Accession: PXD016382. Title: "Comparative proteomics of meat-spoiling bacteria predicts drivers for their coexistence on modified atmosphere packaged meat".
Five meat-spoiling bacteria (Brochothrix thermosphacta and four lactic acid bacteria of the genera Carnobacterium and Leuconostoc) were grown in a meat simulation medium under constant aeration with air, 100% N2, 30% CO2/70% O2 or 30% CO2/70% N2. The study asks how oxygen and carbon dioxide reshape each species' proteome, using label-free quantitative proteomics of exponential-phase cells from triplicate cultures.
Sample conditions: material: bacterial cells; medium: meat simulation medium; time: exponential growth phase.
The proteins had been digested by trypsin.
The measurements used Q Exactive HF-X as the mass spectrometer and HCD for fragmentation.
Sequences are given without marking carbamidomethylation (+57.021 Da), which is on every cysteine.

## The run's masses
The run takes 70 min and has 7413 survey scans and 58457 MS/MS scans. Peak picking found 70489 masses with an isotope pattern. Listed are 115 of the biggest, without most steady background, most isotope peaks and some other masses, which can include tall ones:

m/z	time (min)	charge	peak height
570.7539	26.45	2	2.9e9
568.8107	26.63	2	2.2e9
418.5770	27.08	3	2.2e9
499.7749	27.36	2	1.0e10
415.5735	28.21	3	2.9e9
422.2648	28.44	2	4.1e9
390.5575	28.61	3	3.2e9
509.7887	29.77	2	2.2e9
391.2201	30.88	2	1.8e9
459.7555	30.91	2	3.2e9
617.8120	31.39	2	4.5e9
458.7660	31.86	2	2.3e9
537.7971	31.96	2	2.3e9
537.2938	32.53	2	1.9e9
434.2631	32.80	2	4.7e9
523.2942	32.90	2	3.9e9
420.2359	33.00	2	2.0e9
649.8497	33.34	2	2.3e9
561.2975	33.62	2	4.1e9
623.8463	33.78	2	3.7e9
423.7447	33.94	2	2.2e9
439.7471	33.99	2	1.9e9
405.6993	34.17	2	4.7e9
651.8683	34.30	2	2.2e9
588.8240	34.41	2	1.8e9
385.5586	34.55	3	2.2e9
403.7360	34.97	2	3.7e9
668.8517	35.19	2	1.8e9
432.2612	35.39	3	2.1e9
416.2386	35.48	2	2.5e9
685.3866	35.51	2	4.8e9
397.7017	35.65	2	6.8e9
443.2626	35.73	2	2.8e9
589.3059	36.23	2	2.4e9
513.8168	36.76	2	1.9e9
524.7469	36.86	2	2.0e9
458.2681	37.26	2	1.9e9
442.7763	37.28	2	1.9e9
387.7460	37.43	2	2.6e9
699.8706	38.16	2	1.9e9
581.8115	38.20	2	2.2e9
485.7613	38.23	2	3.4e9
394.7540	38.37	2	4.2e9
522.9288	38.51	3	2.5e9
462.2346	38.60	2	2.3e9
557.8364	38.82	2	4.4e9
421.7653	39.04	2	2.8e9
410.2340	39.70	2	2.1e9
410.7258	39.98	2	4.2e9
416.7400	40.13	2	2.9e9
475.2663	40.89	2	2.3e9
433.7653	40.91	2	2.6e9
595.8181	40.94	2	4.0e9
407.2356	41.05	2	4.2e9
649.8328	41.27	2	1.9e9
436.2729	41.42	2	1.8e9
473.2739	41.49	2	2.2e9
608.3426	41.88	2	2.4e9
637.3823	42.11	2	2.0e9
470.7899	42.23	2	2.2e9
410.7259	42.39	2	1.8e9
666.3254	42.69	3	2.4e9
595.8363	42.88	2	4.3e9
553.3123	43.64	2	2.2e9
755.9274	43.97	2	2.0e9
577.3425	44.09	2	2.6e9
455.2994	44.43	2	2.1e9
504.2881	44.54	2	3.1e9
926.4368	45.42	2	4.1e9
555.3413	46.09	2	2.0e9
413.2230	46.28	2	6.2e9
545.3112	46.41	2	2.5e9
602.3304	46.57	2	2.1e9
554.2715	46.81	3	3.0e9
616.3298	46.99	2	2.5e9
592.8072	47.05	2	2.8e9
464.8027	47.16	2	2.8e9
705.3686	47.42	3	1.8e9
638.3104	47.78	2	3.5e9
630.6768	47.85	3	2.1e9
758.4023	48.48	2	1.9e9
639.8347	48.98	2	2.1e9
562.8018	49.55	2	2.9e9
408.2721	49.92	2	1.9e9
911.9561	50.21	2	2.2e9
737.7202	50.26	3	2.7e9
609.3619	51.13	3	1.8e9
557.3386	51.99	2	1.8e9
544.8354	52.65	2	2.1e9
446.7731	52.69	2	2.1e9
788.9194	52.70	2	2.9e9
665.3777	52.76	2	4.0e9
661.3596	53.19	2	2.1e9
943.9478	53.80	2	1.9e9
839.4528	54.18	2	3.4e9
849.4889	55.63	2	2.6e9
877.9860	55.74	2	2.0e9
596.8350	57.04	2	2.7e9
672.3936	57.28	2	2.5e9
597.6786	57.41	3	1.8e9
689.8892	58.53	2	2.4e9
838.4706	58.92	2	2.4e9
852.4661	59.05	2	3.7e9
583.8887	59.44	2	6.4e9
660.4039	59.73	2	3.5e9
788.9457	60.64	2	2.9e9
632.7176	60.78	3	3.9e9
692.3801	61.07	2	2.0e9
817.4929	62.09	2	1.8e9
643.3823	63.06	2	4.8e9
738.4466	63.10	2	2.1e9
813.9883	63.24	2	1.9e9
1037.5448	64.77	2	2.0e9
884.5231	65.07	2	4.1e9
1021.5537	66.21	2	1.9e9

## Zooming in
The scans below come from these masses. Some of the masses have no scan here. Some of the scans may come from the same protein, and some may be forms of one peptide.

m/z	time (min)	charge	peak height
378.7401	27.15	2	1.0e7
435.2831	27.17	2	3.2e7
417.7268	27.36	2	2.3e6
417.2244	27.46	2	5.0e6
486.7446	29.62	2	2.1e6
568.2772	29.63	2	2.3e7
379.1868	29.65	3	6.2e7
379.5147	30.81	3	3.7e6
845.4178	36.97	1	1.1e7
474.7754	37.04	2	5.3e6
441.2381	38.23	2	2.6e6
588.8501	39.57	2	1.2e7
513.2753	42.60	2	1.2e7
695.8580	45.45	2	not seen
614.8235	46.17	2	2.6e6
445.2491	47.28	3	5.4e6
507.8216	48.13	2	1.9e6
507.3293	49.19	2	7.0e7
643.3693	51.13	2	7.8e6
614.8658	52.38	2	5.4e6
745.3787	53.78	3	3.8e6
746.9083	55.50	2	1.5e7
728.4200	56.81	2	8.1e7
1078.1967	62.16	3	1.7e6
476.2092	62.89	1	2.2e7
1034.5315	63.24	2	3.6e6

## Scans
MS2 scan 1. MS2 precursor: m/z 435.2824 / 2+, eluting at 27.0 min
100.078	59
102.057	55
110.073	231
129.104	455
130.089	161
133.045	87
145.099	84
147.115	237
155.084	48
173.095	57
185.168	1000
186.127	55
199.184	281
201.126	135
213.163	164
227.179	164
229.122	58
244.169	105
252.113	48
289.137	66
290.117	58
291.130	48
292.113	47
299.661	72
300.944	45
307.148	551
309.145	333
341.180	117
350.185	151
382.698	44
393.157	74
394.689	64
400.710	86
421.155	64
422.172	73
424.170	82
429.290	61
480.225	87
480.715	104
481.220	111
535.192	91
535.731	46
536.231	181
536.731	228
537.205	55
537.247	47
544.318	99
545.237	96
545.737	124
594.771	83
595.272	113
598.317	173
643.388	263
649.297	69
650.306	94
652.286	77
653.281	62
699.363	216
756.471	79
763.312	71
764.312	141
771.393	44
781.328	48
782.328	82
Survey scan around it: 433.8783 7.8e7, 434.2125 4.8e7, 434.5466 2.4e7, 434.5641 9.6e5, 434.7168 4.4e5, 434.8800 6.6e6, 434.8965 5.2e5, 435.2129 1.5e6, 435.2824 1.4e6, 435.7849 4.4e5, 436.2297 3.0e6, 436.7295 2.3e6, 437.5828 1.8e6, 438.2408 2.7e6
Match: ILVDGKPK [near certain]
From: Large ribosomal subunit protein bL28 (rpmB, A0A1D2KXN7)
Fragment ions: 129.104 = y1-H2O; 130.089 = y1-NH3; 147.115 = y1; 199.184 = a2; 227.179 = b2; 244.169 = y2; 429.290 = y4; 544.318 = y5; 643.388 = y6; 756.471 = y7

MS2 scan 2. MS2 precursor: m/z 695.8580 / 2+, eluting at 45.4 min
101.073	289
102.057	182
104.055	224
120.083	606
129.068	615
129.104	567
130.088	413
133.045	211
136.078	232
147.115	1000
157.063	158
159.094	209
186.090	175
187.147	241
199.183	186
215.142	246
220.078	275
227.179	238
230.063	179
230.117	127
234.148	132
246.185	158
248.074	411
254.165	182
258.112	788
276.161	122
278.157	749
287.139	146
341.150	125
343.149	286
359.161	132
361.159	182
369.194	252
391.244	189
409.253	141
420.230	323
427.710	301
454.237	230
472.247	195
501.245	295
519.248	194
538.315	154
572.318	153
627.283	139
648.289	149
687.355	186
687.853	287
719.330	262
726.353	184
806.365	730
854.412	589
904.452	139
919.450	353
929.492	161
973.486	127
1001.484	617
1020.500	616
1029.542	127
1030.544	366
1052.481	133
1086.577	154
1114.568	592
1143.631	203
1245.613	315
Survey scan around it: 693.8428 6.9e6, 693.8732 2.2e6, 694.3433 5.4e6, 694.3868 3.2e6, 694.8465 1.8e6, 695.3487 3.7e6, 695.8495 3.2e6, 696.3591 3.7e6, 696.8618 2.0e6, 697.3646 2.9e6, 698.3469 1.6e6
Match: CSLTQEVYYVK with an M+1 precursor [very likely]
From: GntR family transcriptional regulator (yydK, A0A1D2KKU4)
Fragment ions: 101.073 = imm(Q); 102.057 = imm(E); 129.104 = y1-H2O; 130.088 = y1-NH3; 133.045 = a1; 136.078 = imm(Y); 147.115 = y1; 220.078 = a2; 230.063 = b2-H2O; 246.185 = y2; 248.074 = b2; 343.149 = b3-H2O; 361.159 = b3; 409.253 = y3; 572.318 = y4; 1029.542 = y8; 1030.544 = y8 13C

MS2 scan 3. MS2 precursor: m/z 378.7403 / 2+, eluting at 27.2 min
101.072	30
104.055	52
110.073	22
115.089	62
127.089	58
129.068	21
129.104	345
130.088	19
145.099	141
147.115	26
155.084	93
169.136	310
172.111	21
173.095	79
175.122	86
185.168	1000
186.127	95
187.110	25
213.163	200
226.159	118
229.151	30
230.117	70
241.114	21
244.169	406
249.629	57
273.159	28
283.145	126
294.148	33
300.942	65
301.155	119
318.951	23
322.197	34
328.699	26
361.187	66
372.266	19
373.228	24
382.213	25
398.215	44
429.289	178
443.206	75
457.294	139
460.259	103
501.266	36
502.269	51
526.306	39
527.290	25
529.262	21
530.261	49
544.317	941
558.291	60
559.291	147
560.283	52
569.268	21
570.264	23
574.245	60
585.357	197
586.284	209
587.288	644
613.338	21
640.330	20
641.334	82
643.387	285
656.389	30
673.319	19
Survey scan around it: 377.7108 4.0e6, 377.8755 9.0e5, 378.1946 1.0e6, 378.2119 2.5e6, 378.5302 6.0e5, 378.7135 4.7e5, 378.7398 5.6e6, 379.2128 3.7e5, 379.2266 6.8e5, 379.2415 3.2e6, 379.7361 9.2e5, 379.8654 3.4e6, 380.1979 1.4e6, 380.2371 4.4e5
Compared with scan 1, the neutral mass is about 113.08 Da lighter. The two peak together, so the shorter may have broken off the longer in the ion source. Recurring here: scan 1's y1, y2, y4, y5 and y6.
Match: LVDGKPK [near certain]
From: Large ribosomal subunit protein bL28 (rpmB, A0A1D2KXN7)
Fragment ions: 129.104 = y1-H2O; 130.088 = y1-NH3; 147.115 = y1; 185.168 = a2; 186.127 = internal-GK; 213.163 = b2; 226.159 = y2-H2O; 244.169 = y2; 301.155 = internal-DGK; 322.197 = y6^2+; 372.266 = y3; 429.289 = y4; 526.306 = y5-H2O; 527.290 = y5-NH3; 544.317 = y5; 643.387 = y6

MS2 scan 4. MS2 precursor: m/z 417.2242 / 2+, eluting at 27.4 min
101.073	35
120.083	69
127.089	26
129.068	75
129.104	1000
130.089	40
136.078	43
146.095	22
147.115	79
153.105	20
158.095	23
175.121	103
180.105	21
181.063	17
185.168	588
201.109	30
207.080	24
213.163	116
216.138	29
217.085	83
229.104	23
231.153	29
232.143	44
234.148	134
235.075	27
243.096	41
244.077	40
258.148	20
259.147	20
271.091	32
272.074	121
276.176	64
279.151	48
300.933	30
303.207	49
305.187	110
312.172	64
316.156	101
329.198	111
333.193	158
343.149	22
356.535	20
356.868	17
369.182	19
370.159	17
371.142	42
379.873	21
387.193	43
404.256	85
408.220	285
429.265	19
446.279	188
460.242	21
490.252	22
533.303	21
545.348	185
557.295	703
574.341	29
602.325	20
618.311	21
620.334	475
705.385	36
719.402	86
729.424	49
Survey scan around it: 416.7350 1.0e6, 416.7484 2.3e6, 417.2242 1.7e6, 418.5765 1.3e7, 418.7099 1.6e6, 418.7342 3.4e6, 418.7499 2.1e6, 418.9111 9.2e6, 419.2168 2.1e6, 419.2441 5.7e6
Match: QCVITGR [near certain]
From: Large ribosomal subunit protein bL28 (rpmB, A0A1D2KXN7)
Fragment ions: 101.073 = a1; 158.095 = y1-NH3; 175.121 = y1; 232.143 = y2; 271.091 = b2-H2O; 272.074 = b2-NH3; 333.193 = y3; 370.159 = b3-H2O; 371.142 = b3-NH3; 408.220 = precursor-H2O^2+; 446.279 = y4; 545.348 = y5; 705.385 = y6

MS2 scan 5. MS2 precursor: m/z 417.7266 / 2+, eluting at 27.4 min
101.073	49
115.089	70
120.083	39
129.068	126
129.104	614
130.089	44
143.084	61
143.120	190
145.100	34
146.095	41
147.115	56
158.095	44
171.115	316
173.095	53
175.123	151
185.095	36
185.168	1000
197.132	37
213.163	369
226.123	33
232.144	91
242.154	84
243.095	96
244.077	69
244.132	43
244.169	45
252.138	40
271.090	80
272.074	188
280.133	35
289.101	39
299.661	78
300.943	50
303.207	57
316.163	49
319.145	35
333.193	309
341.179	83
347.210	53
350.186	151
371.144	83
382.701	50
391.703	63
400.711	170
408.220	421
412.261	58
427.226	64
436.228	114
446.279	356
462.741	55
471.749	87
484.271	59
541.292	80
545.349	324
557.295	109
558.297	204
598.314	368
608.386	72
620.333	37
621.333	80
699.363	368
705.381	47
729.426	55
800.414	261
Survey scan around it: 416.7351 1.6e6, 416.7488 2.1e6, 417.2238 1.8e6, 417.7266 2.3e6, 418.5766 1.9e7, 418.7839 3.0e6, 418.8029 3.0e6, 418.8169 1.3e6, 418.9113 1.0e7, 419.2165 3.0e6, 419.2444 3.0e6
Match: QCVITGR with an M+1 precursor [near certain]
From: Large ribosomal subunit protein bL28 (rpmB, A0A1D2KXN7)
Fragment ions: 101.073 = a1; 158.095 = y1-NH3; 175.123 = y1; 232.144 = y2; 271.090 = b2-H2O; 272.074 = b2-NH3; 289.101 = b2; 316.163 = y3-NH3; 333.193 = y3; 371.144 = b3-NH3; 408.220 = precursor-H2O^2+; 446.279 = y4; 545.349 = y5; 705.381 = y6

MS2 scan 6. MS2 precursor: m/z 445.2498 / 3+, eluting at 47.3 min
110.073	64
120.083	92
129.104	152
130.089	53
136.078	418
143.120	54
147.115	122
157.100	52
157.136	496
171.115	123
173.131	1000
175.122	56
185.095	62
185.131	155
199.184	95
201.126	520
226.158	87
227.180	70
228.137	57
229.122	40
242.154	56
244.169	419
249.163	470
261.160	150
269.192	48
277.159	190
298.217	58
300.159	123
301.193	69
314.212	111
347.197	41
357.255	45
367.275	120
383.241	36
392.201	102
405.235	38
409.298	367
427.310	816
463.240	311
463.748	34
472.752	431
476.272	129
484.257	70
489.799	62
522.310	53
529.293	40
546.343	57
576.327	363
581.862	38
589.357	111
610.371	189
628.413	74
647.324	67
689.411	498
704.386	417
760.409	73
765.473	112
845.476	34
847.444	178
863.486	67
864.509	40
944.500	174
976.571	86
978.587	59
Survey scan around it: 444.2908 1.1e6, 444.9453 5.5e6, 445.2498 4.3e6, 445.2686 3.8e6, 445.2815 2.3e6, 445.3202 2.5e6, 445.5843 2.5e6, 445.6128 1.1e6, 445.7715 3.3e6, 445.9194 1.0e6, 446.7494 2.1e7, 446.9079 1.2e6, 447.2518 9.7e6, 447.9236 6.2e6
Match: IYLPSLYHAEK [near certain]
From: ATP-dependent RecD2 DNA helicase (recD2, A0A1D2LFR3)
Fragment ions: 110.073 = imm(H); 129.104 = y1-H2O; 130.089 = y1-NH3; 136.078 = imm(Y); 147.115 = y1; 249.163 = a2; 277.159 = b2; 347.197 = y3; 463.748 = y8-H2O^2+; 472.752 = y8^2+; 484.257 = y4; 529.293 = y9^2+; 647.324 = y5; 760.409 = y6; 847.444 = y7; 944.500 = y8
Looks chimeric with: LGAINVHASLLPK/3 at m/z 444.94, with 171.115 = b2; 242.154 = b3; 244.169 = y2; 357.255 = y3; 628.413 = y6; 765.473 = y7; 863.486 = b9; 976.571 = b10; 978.587 = y9

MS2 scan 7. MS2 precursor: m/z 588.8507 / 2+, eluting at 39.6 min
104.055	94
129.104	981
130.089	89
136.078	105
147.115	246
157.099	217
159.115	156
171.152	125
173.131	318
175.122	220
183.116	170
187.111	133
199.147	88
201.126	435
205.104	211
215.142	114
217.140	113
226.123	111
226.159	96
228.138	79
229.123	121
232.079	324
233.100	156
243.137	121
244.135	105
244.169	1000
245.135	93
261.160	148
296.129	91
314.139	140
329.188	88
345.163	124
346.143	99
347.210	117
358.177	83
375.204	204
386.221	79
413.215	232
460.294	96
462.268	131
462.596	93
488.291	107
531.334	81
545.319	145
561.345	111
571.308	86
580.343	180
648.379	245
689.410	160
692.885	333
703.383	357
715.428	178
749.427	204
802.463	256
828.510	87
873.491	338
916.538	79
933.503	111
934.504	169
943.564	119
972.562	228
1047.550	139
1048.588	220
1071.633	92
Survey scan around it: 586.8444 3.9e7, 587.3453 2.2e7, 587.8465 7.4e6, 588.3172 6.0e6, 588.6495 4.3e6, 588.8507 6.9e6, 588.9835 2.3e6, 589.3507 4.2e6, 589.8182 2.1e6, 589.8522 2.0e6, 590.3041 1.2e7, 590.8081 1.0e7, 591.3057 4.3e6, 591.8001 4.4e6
Match: KGYINLINNK [very likely]
From: GntR family transcriptional regulator (yydK, A0A1D2KKU4)
Fragment ions: 129.104 = y1-H2O; 130.089 = y1-NH3; 136.078 = imm(Y); 147.115 = y1; 244.135 = y2-NH3; 261.160 = y2; 358.177 = y3-NH3; 375.204 = y3; 488.291 = y4; 689.410 = b6; 828.510 = y7; 916.538 = b8; 1048.588 = y9

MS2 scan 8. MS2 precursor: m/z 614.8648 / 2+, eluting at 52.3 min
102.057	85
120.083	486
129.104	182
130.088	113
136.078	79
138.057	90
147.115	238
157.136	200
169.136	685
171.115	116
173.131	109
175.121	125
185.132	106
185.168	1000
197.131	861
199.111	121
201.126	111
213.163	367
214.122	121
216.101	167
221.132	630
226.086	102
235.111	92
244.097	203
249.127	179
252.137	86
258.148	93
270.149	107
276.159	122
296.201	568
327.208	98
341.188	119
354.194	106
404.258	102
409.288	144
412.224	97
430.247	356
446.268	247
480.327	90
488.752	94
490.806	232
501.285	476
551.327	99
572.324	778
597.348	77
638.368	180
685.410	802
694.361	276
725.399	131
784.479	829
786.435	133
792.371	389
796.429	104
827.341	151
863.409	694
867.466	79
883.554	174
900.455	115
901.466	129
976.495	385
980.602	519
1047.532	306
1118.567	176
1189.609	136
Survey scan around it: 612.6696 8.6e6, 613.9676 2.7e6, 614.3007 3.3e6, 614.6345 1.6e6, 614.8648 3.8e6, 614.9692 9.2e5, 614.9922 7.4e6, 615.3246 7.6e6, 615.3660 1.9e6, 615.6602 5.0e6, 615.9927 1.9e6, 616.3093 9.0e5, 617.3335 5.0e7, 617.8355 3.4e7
Match: TFPVVLAAPTGR [near certain]
From: ATP-dependent RecD2 DNA helicase (recD2, A0A1D2LFR3)
Fragment ions: 120.083 = imm(F); 175.121 = y1; 221.132 = a2; 249.127 = b2; 252.137 = internal-APT-H2O; 270.149 = internal-APT; 296.201 = internal-PVV; 341.188 = internal-AAPT; 409.288 = internal-PVVL; 430.247 = y4; 480.327 = internal-PVVLA; 490.806 = y10^2+; 501.285 = y5; 572.324 = y6; 685.410 = y7; 784.479 = y8; 883.554 = y9; 980.602 = y10

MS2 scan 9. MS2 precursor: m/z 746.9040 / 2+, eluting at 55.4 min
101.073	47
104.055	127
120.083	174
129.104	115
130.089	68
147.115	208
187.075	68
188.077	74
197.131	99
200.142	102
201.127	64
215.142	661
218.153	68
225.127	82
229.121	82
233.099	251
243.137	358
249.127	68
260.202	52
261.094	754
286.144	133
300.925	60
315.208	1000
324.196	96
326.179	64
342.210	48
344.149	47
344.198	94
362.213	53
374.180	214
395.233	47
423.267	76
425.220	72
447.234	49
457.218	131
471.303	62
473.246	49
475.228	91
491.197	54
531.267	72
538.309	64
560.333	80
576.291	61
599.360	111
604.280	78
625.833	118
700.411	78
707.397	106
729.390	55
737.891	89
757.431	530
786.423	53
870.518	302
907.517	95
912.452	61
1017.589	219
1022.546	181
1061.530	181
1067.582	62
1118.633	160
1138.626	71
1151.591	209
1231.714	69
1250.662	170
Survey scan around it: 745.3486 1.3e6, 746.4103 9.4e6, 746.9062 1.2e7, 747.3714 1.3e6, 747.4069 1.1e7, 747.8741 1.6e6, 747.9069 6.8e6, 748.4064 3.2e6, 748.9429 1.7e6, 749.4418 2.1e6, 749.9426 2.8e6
Match: EIVEDSIFHYLK [very likely]
From: GntR family transcriptional regulator (yydK, A0A1D2KKU4)
Fragment ions: 120.083 = imm(F); 129.104 = y1-H2O; 130.089 = y1-NH3; 147.115 = y1; 215.142 = a2; 225.127 = b2-H2O; 243.137 = b2; 260.202 = y2; 324.196 = b3-H2O; 342.210 = b3; 344.149 = internal-VED; 423.267 = y3; 560.333 = y4; 625.833 = y10^2+; 707.397 = y5; 737.891 = precursor-H2O^2+; 907.517 = y7; 1022.546 = y8; 1151.591 = y9; 1250.662 = y10
Looks chimeric with: MELTFLGTGAGVPAK/2 at m/z 746.40, with 218.153 = y2; 261.094 = b2; 315.208 = y3; 374.180 = b3; 471.303 = y5; 475.228 = b4; 599.360 = y7; 700.411 = y8; 757.431 = y9; 870.518 = y10; 1017.589 = y11; 1118.633 = y12

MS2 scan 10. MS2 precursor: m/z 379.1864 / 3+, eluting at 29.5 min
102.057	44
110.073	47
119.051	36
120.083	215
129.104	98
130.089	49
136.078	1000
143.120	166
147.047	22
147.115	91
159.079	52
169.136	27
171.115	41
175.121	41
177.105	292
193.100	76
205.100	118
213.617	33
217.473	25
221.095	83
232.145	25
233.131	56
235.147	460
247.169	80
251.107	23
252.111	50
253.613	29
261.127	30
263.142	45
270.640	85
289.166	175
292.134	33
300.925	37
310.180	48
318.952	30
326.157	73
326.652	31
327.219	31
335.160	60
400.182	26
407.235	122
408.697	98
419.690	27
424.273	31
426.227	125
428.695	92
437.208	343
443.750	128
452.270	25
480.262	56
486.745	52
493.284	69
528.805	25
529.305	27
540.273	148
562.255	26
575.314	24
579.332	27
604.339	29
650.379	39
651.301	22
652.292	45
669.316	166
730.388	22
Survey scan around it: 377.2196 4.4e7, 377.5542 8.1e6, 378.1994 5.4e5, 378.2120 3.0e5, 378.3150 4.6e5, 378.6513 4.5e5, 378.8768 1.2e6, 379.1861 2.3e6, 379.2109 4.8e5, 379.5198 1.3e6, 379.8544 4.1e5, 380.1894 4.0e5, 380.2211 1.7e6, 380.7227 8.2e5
Match: YVGFENHGGR [near certain]
From: Lipid II isoglutaminyl synthase (glutamine-hydrolyzing) subunit GatD (gatD, A0A2X0RZ09)
Fragment ions: 102.057 = imm(E); 110.073 = imm(H); 120.083 = imm(F); 136.078 = imm(Y); 175.121 = y1; 177.105 = internal-GF-CO; 205.100 = internal-GF; 213.617 = y4^2+; 232.145 = y2; 235.147 = a2; 252.111 = internal-NH; 263.142 = b2; 270.640 = y5^2+; 289.166 = y3; 326.157 = y6-H2O^2+; 326.652 = y6-NH3^2+; 335.160 = y6^2+; 400.182 = y7-NH3^2+; 408.697 = y7^2+; 426.227 = y4; 428.695 = y8-NH3^2+; 437.208 = y8^2+; 486.745 = y9^2+; 540.273 = y5; 651.301 = y6-H2O; 652.292 = y6-NH3; 669.316 = y6

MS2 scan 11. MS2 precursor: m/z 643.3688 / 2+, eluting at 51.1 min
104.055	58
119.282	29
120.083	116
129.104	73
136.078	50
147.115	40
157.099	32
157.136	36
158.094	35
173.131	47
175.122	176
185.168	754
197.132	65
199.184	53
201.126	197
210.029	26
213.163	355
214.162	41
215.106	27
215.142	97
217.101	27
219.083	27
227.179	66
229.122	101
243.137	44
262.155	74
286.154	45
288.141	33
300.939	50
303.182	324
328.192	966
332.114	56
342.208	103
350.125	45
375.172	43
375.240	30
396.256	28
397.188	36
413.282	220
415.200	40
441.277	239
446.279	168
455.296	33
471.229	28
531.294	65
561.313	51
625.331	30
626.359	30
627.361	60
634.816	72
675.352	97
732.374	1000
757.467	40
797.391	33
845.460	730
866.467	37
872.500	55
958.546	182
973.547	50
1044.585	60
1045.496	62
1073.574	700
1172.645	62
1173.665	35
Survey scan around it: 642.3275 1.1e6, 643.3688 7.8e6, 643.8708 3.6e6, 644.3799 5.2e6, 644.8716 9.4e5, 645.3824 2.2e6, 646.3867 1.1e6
Match: IVDILGNDAISR [near certain]
From: ATP-dependent RecD2 DNA helicase (recD2, A0A1D2LFR3)
Fragment ions: 158.094 = y1-NH3; 173.131 = internal-IS-CO; 175.122 = y1; 185.168 = a2; 199.184 = internal-IL-CO; 201.126 = internal-IS; 213.163 = b2; 215.106 = internal-VD; 227.179 = internal-IL; 229.122 = internal-DI; 262.155 = y2; 328.192 = b3; 342.208 = internal-DIL; 375.240 = y3; 413.282 = a4; 441.277 = b4; 446.279 = y4; 561.313 = y5; 675.352 = y6; 732.374 = y7; 845.460 = y8; 958.546 = y9; 1073.574 = y10; 1172.645 = y11

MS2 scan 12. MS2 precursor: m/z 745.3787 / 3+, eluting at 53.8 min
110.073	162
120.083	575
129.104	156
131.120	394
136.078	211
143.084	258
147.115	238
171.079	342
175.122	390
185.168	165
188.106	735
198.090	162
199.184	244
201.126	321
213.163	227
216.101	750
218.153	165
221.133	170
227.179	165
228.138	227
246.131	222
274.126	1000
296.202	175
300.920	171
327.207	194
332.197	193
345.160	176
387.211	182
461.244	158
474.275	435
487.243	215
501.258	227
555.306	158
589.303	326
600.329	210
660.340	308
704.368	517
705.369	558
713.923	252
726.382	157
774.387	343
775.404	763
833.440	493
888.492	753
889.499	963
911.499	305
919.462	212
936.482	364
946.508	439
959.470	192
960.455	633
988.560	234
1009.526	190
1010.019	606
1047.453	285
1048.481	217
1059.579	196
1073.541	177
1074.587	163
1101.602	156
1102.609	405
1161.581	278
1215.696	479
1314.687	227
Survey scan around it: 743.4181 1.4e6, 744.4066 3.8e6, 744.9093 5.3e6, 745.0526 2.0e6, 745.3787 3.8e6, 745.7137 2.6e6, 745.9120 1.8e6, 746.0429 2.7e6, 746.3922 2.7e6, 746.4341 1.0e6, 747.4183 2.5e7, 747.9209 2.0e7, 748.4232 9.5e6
Match: NTFGSYLHGALLAN[Deamidated]NADLADR [very likely]
From: Lipid II isoglutaminyl synthase (glutamine-hydrolyzing) subunit GatD (gatD, A0A2X0RZ09)
Fragment ions: 110.073 = imm(H); 120.083 = imm(F); 136.078 = imm(Y); 175.122 = y1; 188.106 = a2; 198.090 = b2-H2O; 216.101 = b2; 345.160 = b3-H2O; 474.275 = y4; 589.303 = y5; 660.340 = y6; 726.382 = y14^2+; 774.387 = y7; 936.482 = y18^2+; 960.455 = y9; 1010.019 = y19^2+; 1073.541 = y10; 1161.581 = b11; 1314.687 = y13

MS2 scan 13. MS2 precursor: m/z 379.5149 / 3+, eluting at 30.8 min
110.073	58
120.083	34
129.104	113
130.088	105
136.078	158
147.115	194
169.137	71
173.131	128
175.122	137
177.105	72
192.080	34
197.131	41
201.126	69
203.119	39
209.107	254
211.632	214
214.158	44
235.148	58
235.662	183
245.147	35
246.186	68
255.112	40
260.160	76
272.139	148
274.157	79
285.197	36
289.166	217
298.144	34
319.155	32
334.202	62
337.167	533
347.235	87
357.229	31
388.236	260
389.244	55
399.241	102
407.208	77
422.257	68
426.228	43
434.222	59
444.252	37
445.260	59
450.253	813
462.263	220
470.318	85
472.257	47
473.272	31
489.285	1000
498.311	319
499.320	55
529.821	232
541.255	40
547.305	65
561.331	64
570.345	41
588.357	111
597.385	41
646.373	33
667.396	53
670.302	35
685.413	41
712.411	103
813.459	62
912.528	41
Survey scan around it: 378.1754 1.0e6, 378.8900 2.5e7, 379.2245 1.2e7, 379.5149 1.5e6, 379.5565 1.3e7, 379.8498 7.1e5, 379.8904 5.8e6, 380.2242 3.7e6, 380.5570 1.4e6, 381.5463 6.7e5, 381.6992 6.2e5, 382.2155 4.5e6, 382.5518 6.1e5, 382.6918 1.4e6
Compared with scan 10, the neutral mass is about 0.99 Da heavier. The peaks in common include scan 10's y1, y3 and y4. Shifted by that mass: that scan's y5 to 541.255, y6 to 670.302.
Match: YVGFEN[Deamidated]HGGR [likely]
From: Lipid II isoglutaminyl synthase (glutamine-hydrolyzing) subunit GatD (gatD, A0A2X0RZ09), if the peptide is right
Fragment ions: 110.073 = imm(H); 120.083 = imm(F); 136.078 = imm(Y); 175.122 = y1; 235.148 = a2; 272.139 = y3-NH3; 289.166 = y3; 426.228 = y4; 541.255 = y5; 670.302 = y6

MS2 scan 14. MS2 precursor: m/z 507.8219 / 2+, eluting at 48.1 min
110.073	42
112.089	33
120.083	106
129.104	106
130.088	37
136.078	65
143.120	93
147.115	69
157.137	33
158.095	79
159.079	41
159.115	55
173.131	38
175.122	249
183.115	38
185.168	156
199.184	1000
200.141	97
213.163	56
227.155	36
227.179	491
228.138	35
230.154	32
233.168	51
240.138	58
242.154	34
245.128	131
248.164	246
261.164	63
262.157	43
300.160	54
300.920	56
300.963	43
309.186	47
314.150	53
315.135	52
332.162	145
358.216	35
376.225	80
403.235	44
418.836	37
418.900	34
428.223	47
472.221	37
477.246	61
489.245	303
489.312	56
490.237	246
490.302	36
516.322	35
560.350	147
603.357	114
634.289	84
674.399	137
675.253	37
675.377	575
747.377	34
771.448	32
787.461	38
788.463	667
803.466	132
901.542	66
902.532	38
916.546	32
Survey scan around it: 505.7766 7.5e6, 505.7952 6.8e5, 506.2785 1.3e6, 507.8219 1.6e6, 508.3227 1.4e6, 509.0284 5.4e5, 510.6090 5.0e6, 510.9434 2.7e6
Match: LLLN[Deamidated]ALQTK [near certain]
From: Lipid II isoglutaminyl synthase (glutamine-hydrolyzing) subunit GatD (gatD, A0A2X0RZ09)
Fragment ions: 129.104 = y1-H2O; 130.088 = y1-NH3; 147.115 = y1; 199.184 = a2; 227.179 = b2; 230.154 = y2-H2O; 242.154 = internal-LQ; 248.164 = y2; 300.160 = internal-LN[Deamidated]A; 358.216 = y3-H2O; 376.225 = y3; 428.223 = internal-N[Deamidated]ALQ; 489.312 = y4; 560.350 = y5; 675.377 = y6; 788.463 = y7; 901.542 = y8

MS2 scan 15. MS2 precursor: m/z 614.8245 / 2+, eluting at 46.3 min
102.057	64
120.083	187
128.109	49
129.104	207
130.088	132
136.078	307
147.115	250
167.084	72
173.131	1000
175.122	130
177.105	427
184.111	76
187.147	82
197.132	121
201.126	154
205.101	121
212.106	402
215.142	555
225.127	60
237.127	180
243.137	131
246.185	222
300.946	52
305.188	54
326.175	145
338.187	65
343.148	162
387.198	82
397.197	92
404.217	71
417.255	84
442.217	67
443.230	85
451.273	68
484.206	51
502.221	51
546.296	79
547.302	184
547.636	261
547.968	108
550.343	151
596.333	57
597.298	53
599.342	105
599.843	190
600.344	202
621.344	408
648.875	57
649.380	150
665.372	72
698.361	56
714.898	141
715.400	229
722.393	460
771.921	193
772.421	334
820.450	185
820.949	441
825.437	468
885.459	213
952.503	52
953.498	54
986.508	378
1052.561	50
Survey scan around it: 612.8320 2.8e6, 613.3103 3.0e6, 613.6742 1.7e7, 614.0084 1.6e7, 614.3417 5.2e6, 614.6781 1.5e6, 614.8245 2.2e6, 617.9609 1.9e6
Match: EITYGDVIYR [near certain]
From: ATP-dependent RecD2 DNA helicase (recD2, A0A1D2LFR3)
Fragment ions: 102.057 = a1; 136.078 = imm(Y); 175.122 = y1; 215.142 = a2; 225.127 = b2-H2O; 243.137 = b2; 326.175 = b3-H2O; 338.187 = y2; 443.230 = y7^2+; 451.273 = y3; 550.343 = y4; 665.372 = y5; 722.393 = y6; 885.459 = y7; 986.508 = y8

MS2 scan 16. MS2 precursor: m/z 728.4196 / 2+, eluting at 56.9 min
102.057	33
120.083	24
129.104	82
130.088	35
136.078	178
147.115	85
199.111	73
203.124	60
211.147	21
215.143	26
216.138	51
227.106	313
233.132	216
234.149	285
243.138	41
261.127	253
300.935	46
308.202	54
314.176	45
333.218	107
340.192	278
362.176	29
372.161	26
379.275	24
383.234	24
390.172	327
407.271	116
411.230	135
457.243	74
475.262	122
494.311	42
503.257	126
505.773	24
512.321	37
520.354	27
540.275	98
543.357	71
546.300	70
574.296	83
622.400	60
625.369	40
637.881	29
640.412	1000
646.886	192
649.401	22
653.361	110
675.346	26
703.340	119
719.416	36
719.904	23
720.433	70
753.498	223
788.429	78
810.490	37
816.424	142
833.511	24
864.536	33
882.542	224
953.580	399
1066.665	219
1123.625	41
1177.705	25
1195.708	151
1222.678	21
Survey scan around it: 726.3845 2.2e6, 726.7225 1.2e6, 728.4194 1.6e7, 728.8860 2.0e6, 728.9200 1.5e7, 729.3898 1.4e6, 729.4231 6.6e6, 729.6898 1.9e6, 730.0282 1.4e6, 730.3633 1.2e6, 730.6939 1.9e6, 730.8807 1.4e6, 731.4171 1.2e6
Match: YPELAELPPLVSK [near certain]
From: Lipid II isoglutaminyl synthase (glutamine-hydrolyzing) subunit GatD (gatD, A0A2X0RZ09)
Fragment ions: 102.057 = imm(E); 129.104 = y1-H2O; 130.088 = y1-NH3; 136.078 = imm(Y); 147.115 = y1; 199.111 = internal-PE-CO; 211.147 = internal-LP; 215.143 = internal-EL-CO; 216.138 = y2-H2O; 227.106 = internal-PE; 233.132 = a2; 234.149 = y2; 243.138 = internal-EL; 261.127 = b2; 308.202 = internal-LPP; 314.176 = internal-ELA; 333.218 = y3; 340.192 = internal-PEL; 362.176 = a3; 372.161 = b3-H2O; 390.172 = b3; 407.271 = internal-PPLV; 411.230 = internal-PELA; 475.262 = a4; 503.257 = b4; 540.275 = internal-PELAE; 543.357 = y5; 546.300 = a5; 574.296 = b5; 622.400 = y6-H2O; 637.881 = y12-H2O^2+; 640.412 = y6; 646.886 = y12^2+; 653.361 = internal-PELAEL; 675.346 = a6; 703.340 = b6; 719.416 = precursor-H2O^2+; 719.904 = precursor-NH3^2+; 753.498 = y7; 788.429 = a7; 816.424 = b7; 864.536 = y8-H2O; 882.542 = y8; 953.580 = y9; 1066.665 = y10; 1123.625 = b10; 1177.705 = y11-H2O; 1195.708 = y11

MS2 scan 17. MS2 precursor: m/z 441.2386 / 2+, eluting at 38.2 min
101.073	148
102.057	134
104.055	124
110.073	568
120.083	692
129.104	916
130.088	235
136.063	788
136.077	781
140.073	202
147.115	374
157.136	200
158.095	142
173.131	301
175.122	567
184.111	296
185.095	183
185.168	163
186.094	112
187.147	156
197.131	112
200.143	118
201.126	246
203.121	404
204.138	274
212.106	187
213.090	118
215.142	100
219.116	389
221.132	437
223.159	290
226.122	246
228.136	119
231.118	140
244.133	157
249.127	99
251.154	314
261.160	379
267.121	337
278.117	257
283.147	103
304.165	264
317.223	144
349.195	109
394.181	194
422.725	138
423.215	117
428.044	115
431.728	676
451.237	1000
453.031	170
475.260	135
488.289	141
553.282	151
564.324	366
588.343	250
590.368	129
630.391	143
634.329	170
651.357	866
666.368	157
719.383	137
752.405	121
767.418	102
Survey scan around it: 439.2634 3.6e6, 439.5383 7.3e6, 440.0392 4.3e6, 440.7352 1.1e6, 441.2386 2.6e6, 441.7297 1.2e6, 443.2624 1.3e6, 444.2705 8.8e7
Match: QTSLFER with an M+1 precursor [near certain]
From: ATP-dependent RecD2 DNA helicase (recD2, A0A1D2LFR3)
Fragment ions: 101.073 = a1; 102.057 = imm(E); 120.083 = imm(F); 158.095 = y1-NH3; 175.122 = y1; 212.106 = b2-H2O; 213.090 = b2-NH3; 304.165 = y2; 431.728 = precursor-H2O^2+; 451.237 = y3; 564.324 = y4; 634.329 = y5-NH3; 651.357 = y5; 752.405 = y6

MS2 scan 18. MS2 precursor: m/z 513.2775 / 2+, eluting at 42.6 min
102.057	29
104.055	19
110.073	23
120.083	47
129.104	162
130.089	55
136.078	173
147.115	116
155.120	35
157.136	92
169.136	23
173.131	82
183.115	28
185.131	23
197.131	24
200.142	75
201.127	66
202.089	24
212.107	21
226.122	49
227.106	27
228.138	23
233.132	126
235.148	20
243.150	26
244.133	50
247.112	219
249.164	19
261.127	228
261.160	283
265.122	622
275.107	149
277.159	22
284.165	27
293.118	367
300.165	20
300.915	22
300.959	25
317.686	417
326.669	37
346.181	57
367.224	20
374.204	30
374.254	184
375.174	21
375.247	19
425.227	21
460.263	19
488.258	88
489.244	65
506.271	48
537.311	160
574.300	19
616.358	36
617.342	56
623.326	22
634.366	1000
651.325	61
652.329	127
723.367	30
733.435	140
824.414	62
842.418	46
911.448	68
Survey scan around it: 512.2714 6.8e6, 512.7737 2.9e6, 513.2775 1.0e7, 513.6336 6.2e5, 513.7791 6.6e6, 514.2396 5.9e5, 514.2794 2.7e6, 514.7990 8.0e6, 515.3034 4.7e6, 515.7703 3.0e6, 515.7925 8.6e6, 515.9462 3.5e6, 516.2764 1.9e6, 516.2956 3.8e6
Match: EYVPYLNK [near certain]
From: GntR family transcriptional regulator (yydK, A0A1D2KKU4)
Fragment ions: 102.057 = a1; 129.104 = y1-H2O; 130.089 = y1-NH3; 136.078 = imm(Y); 147.115 = y1; 169.136 = internal-VP-CO; 197.131 = internal-VP; 200.142 = internal-LN-CO; 228.138 = internal-LN; 233.132 = internal-PY-CO; 243.150 = y2-H2O; 244.133 = y2-NH3; 249.164 = internal-YL-CO; 261.127 = internal-PY; 261.160 = y2; 265.122 = a2; 275.107 = b2-H2O; 277.159 = internal-YL; 293.118 = b2; 317.686 = y5^2+; 367.224 = y6^2+; 488.258 = internal-PYLN; 489.244 = b4; 537.311 = y4; 617.342 = y5-NH3; 634.366 = y5; 733.435 = y6

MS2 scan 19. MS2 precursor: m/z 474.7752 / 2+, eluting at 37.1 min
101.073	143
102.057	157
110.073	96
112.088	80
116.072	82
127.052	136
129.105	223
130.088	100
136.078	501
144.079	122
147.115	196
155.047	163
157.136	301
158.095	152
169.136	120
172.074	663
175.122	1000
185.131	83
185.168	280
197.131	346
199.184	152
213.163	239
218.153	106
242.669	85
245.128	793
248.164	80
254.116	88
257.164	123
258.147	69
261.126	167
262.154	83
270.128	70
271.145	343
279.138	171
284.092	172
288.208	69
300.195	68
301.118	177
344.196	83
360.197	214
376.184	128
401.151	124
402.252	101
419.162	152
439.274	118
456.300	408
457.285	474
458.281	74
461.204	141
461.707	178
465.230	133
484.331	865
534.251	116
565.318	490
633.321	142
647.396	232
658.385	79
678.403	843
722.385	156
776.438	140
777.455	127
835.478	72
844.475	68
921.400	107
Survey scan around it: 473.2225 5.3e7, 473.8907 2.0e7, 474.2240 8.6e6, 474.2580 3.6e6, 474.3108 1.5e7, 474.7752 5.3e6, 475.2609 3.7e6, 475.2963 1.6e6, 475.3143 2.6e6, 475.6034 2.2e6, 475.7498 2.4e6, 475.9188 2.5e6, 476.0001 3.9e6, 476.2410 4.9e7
Match: NGVIYQVR [near certain]
From: GntR family transcriptional regulator (yydK, A0A1D2KKU4)
Fragment ions: 101.073 = imm(Q); 112.088 = imm(R-NH3); 136.078 = imm(Y); 144.079 = a2; 155.047 = b2-NH3; 158.095 = y1-NH3; 172.074 = b2; 175.122 = y1; 254.116 = b3-NH3; 257.164 = y2-NH3; 271.145 = b3; 402.252 = y3; 565.318 = y4; 678.403 = y5

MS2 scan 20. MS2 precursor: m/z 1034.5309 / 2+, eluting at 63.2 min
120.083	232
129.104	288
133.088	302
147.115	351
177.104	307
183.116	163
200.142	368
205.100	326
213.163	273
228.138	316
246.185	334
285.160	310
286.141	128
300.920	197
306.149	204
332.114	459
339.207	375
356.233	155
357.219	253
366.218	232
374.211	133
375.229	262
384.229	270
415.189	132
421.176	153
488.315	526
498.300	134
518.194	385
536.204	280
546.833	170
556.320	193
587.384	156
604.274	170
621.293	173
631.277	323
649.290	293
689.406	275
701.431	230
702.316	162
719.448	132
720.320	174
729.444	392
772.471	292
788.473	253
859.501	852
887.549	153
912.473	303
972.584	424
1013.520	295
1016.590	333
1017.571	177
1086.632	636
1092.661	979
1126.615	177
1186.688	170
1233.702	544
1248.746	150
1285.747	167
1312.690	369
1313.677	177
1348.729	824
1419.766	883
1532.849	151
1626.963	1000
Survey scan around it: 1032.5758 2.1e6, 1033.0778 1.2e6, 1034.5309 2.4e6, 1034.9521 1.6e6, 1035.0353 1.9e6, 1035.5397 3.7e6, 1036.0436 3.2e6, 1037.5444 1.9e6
Match: GFTDDLADFNLSANVLEVK [near certain]
From: GntR family transcriptional regulator (yydK, A0A1D2KKU4)
Fragment ions: 120.083 = imm(F); 129.104 = y1-H2O; 147.115 = y1; 177.104 = a2; 200.142 = internal-NL-CO; 205.100 = b2; 213.163 = internal-VL; 228.138 = internal-NL; 246.185 = y2; 285.160 = internal-ANV; 306.149 = b3; 332.114 = internal-TDD; 357.219 = y3-H2O; 375.229 = y3; 415.189 = internal-DDLA; 421.176 = b4; 488.315 = y4; 518.194 = b5-H2O; 536.204 = b5; 587.384 = y5; 621.293 = a6; 631.277 = b6-H2O; 649.290 = b6; 701.431 = y6; 702.316 = b7-H2O; 772.471 = y7; 859.501 = y8; 972.584 = y9; 1086.632 = y10; 1233.702 = y11; 1348.729 = y12; 1419.766 = y13; 1532.849 = y14

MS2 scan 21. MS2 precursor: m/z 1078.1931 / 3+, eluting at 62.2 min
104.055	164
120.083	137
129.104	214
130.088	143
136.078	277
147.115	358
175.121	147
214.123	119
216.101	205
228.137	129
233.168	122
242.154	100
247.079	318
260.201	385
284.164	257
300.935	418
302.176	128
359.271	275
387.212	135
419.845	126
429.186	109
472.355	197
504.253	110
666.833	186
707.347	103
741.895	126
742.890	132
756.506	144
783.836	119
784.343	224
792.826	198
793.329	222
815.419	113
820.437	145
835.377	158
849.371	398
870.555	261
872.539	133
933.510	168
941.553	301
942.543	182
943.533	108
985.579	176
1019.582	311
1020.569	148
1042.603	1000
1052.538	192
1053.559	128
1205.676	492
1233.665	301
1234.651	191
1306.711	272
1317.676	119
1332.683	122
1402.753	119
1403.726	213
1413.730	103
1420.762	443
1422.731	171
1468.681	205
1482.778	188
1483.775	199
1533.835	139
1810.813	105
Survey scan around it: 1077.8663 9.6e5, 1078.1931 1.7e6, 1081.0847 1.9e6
Match: MDMSLTM[Oxidation]CHLYANLLNTYGDNGNLLVLK with an M+2 precursor [toss-up] or MDM[Oxidation]SLTMCHLYANLLNTYGDNGNLLVLK with an M+2 precursor [long shot]
The fragments leave the site open.
From: Lipid II isoglutaminyl synthase (glutamine-hydrolyzing) subunit GatD (gatD, A0A2X0RZ09)
Fragment ions for the first candidate: 104.055 = imm(M); 129.104 = y1-H2O; 130.088 = y1-NH3; 136.078 = imm(Y); 147.115 = y1; 216.101 = internal-NT; 228.137 = internal-NL; 247.079 = b2; 260.201 = y2; 284.164 = internal-SLT-H2O; 302.176 = internal-SLT; 359.271 = y3; 472.355 = y4; 756.506 = y7; 783.836 = b13-H2O^2+; 784.343 = b13-H2O^2+ 13C; 792.826 = b13^2+; 793.329 = b13^2+ 13C; 849.371 = b14^2+; 870.555 = y8; 985.579 = y9; 1042.603 = y10; 1205.676 = y11; 1306.711 = y12; 1402.753 = y13-H2O; 1403.726 = y13-NH3; 1420.762 = y13; 1483.775 = y26-H2O^2+; 1533.835 = y14; 1810.813 = b15

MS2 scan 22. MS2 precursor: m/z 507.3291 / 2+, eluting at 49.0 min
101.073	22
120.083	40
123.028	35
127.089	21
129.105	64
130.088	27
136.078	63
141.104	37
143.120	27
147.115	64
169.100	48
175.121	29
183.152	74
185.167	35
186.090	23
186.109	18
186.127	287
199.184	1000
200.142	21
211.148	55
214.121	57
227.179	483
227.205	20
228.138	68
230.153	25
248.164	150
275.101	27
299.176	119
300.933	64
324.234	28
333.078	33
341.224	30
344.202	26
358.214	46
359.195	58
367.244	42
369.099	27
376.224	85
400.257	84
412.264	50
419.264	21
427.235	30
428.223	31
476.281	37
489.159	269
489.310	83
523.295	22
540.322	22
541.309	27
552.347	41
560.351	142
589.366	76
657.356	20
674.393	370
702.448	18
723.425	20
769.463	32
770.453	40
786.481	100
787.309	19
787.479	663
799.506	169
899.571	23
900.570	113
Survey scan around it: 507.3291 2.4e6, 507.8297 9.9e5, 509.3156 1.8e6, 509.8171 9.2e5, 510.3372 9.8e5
Against scan 14, the neutral mass is about 0.99 Da lighter. The peaks in common include scan 14's b2, y1, y2, y3, y4 and y5. Shifted by that mass: that scan's y6 to 674.393, y7 to 787.479, y8 to 900.570.
Match: LLLNALQTK [near certain]
From: Lipid II isoglutaminyl synthase (glutamine-hydrolyzing) subunit GatD (gatD, A0A2X0RZ09)
Fragment ions: 101.073 = imm(Q); 129.105 = y1-H2O; 130.088 = y1-NH3; 147.115 = y1; 186.090 = internal-NA; 199.184 = a2; 200.142 = internal-LN-CO; 227.179 = b2; 228.138 = internal-LN; 230.153 = y2-H2O; 248.164 = y2; 299.176 = internal-LNA; 341.224 = internal-LLN; 358.214 = y3-H2O; 359.195 = y3-NH3; 376.224 = y3; 412.264 = internal-LLNA; 427.235 = internal-NALQ; 489.310 = y4; 560.351 = y5; 674.393 = y6; 769.463 = y7-H2O; 770.453 = y7-NH3; 787.479 = y7; 900.570 = y8

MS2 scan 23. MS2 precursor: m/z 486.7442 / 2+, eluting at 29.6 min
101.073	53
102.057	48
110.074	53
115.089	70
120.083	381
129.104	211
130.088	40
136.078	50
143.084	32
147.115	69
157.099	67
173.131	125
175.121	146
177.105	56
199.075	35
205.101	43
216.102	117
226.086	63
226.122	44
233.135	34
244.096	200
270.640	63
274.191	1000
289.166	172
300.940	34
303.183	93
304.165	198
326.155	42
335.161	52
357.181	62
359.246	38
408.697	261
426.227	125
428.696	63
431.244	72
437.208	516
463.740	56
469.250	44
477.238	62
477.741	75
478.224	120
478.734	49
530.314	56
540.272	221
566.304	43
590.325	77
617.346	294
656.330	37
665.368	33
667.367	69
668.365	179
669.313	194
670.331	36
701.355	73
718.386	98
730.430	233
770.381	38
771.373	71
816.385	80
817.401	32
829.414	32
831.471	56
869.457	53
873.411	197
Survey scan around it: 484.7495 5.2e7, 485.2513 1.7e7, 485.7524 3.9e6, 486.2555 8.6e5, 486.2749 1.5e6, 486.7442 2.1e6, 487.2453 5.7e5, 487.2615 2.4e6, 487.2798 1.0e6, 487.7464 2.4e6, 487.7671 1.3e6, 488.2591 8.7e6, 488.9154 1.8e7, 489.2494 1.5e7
Compared with scan 10, this peptide measures about 163.06 Da lighter. The two peak together, so the shorter may have broken off the longer in the ion source. The peaks in common include scan 10's y3, y4, y5, y5^2+, y6, y6^2+, y7^2+ and y8^2+.
Match: VGFENHGGR [near certain]
From: Lipid II isoglutaminyl synthase (glutamine-hydrolyzing) subunit GatD (gatD, A0A2X0RZ09)
Fragment ions: 102.057 = imm(E); 110.074 = imm(H); 120.083 = imm(F); 129.104 = a2; 157.099 = b2; 175.121 = y1; 205.101 = y4-NH3^2+; 216.102 = internal-EN-CO; 226.086 = internal-EN-H2O; 244.096 = internal-EN; 270.640 = y5^2+; 289.166 = y3; 326.155 = y6-H2O^2+; 335.161 = y6^2+; 408.697 = y7^2+; 426.227 = y4; 428.696 = y8-NH3^2+; 437.208 = y8^2+; 477.741 = precursor-H2O^2+; 478.224 = precursor-NH3^2+; 540.272 = y5; 669.313 = y6; 816.385 = y7; 873.411 = y8

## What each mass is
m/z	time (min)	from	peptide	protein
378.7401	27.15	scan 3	LVDGKPK	rpmB
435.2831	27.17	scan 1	ILVDGKPK	rpmB
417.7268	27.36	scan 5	QCVITGR with an M+1 precursor	rpmB
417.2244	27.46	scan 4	QCVITGR	rpmB
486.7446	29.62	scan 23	VGFENHGGR	gatD
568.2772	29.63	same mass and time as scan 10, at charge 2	YVGFENHGGR	gatD
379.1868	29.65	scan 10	YVGFENHGGR	gatD
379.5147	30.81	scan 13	YVGFEN[Deamidated]HGGR (uncertain)	gatD, if the peptide is right
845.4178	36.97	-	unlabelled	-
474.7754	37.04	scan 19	NGVIYQVR	yydK
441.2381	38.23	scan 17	QTSLFER with an M+1 precursor	recD2
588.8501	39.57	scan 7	KGYINLINNK	yydK
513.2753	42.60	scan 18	EYVPYLNK	yydK
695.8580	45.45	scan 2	CSLTQEVYYVK with an M+1 precursor	yydK
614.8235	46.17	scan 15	EITYGDVIYR	recD2
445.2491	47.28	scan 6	IYLPSLYHAEK	recD2
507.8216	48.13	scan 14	LLLN[Deamidated]ALQTK	gatD
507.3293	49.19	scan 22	LLLNALQTK	gatD
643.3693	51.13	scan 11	IVDILGNDAISR	recD2
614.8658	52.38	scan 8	TFPVVLAAPTGR	recD2
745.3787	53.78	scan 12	NTFGSYLHGALLAN[Deamidated]NADLADR	gatD
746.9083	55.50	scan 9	EIVEDSIFHYLK	yydK
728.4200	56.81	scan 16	YPELAELPPLVSK	gatD
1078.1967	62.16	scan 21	MDMSLTM[Oxidation]CHLYANLLNTYGDNGNLLVLK with an M+2 precursor (site uncertain)	gatD
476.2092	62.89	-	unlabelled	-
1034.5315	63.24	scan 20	GFTDDLADFNLSANVLEVK	yydK

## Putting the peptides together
- Scans 1, 3, 4 and 5: 3 peptides of Large ribosomal subunit protein bL28 (rpmB, A0A1D2KXN7). These scans cover residues 4-10 and 38-45 of its 62 residues.
- Scans 2, 7, 9, 18, 19 and 20: 6 peptides of GntR family transcriptional regulator (yydK, A0A1D2KKU4). These scans cover residues 53-60, 72-100, 114-124 and 144-163 of its 236 residues.
- Scans 6, 8, 11, 15 and 17: 5 peptides of ATP-dependent RecD2 DNA helicase (recD2, A0A1D2LFR3). These scans cover residues 119-130, 297-307, 402-413, 612-621 and 749-755 of its 792 residues.
- Scans 10, 12, 14, 16, 21, 22 and 23: 6 peptides of Lipid II isoglutaminyl synthase (glutamine-hydrolyzing) subunit GatD (gatD, A0A2X0RZ09). These scans cover residues 1-28, 145-154 and 186-228 of its 246 residues. Scan 13 may belong here too.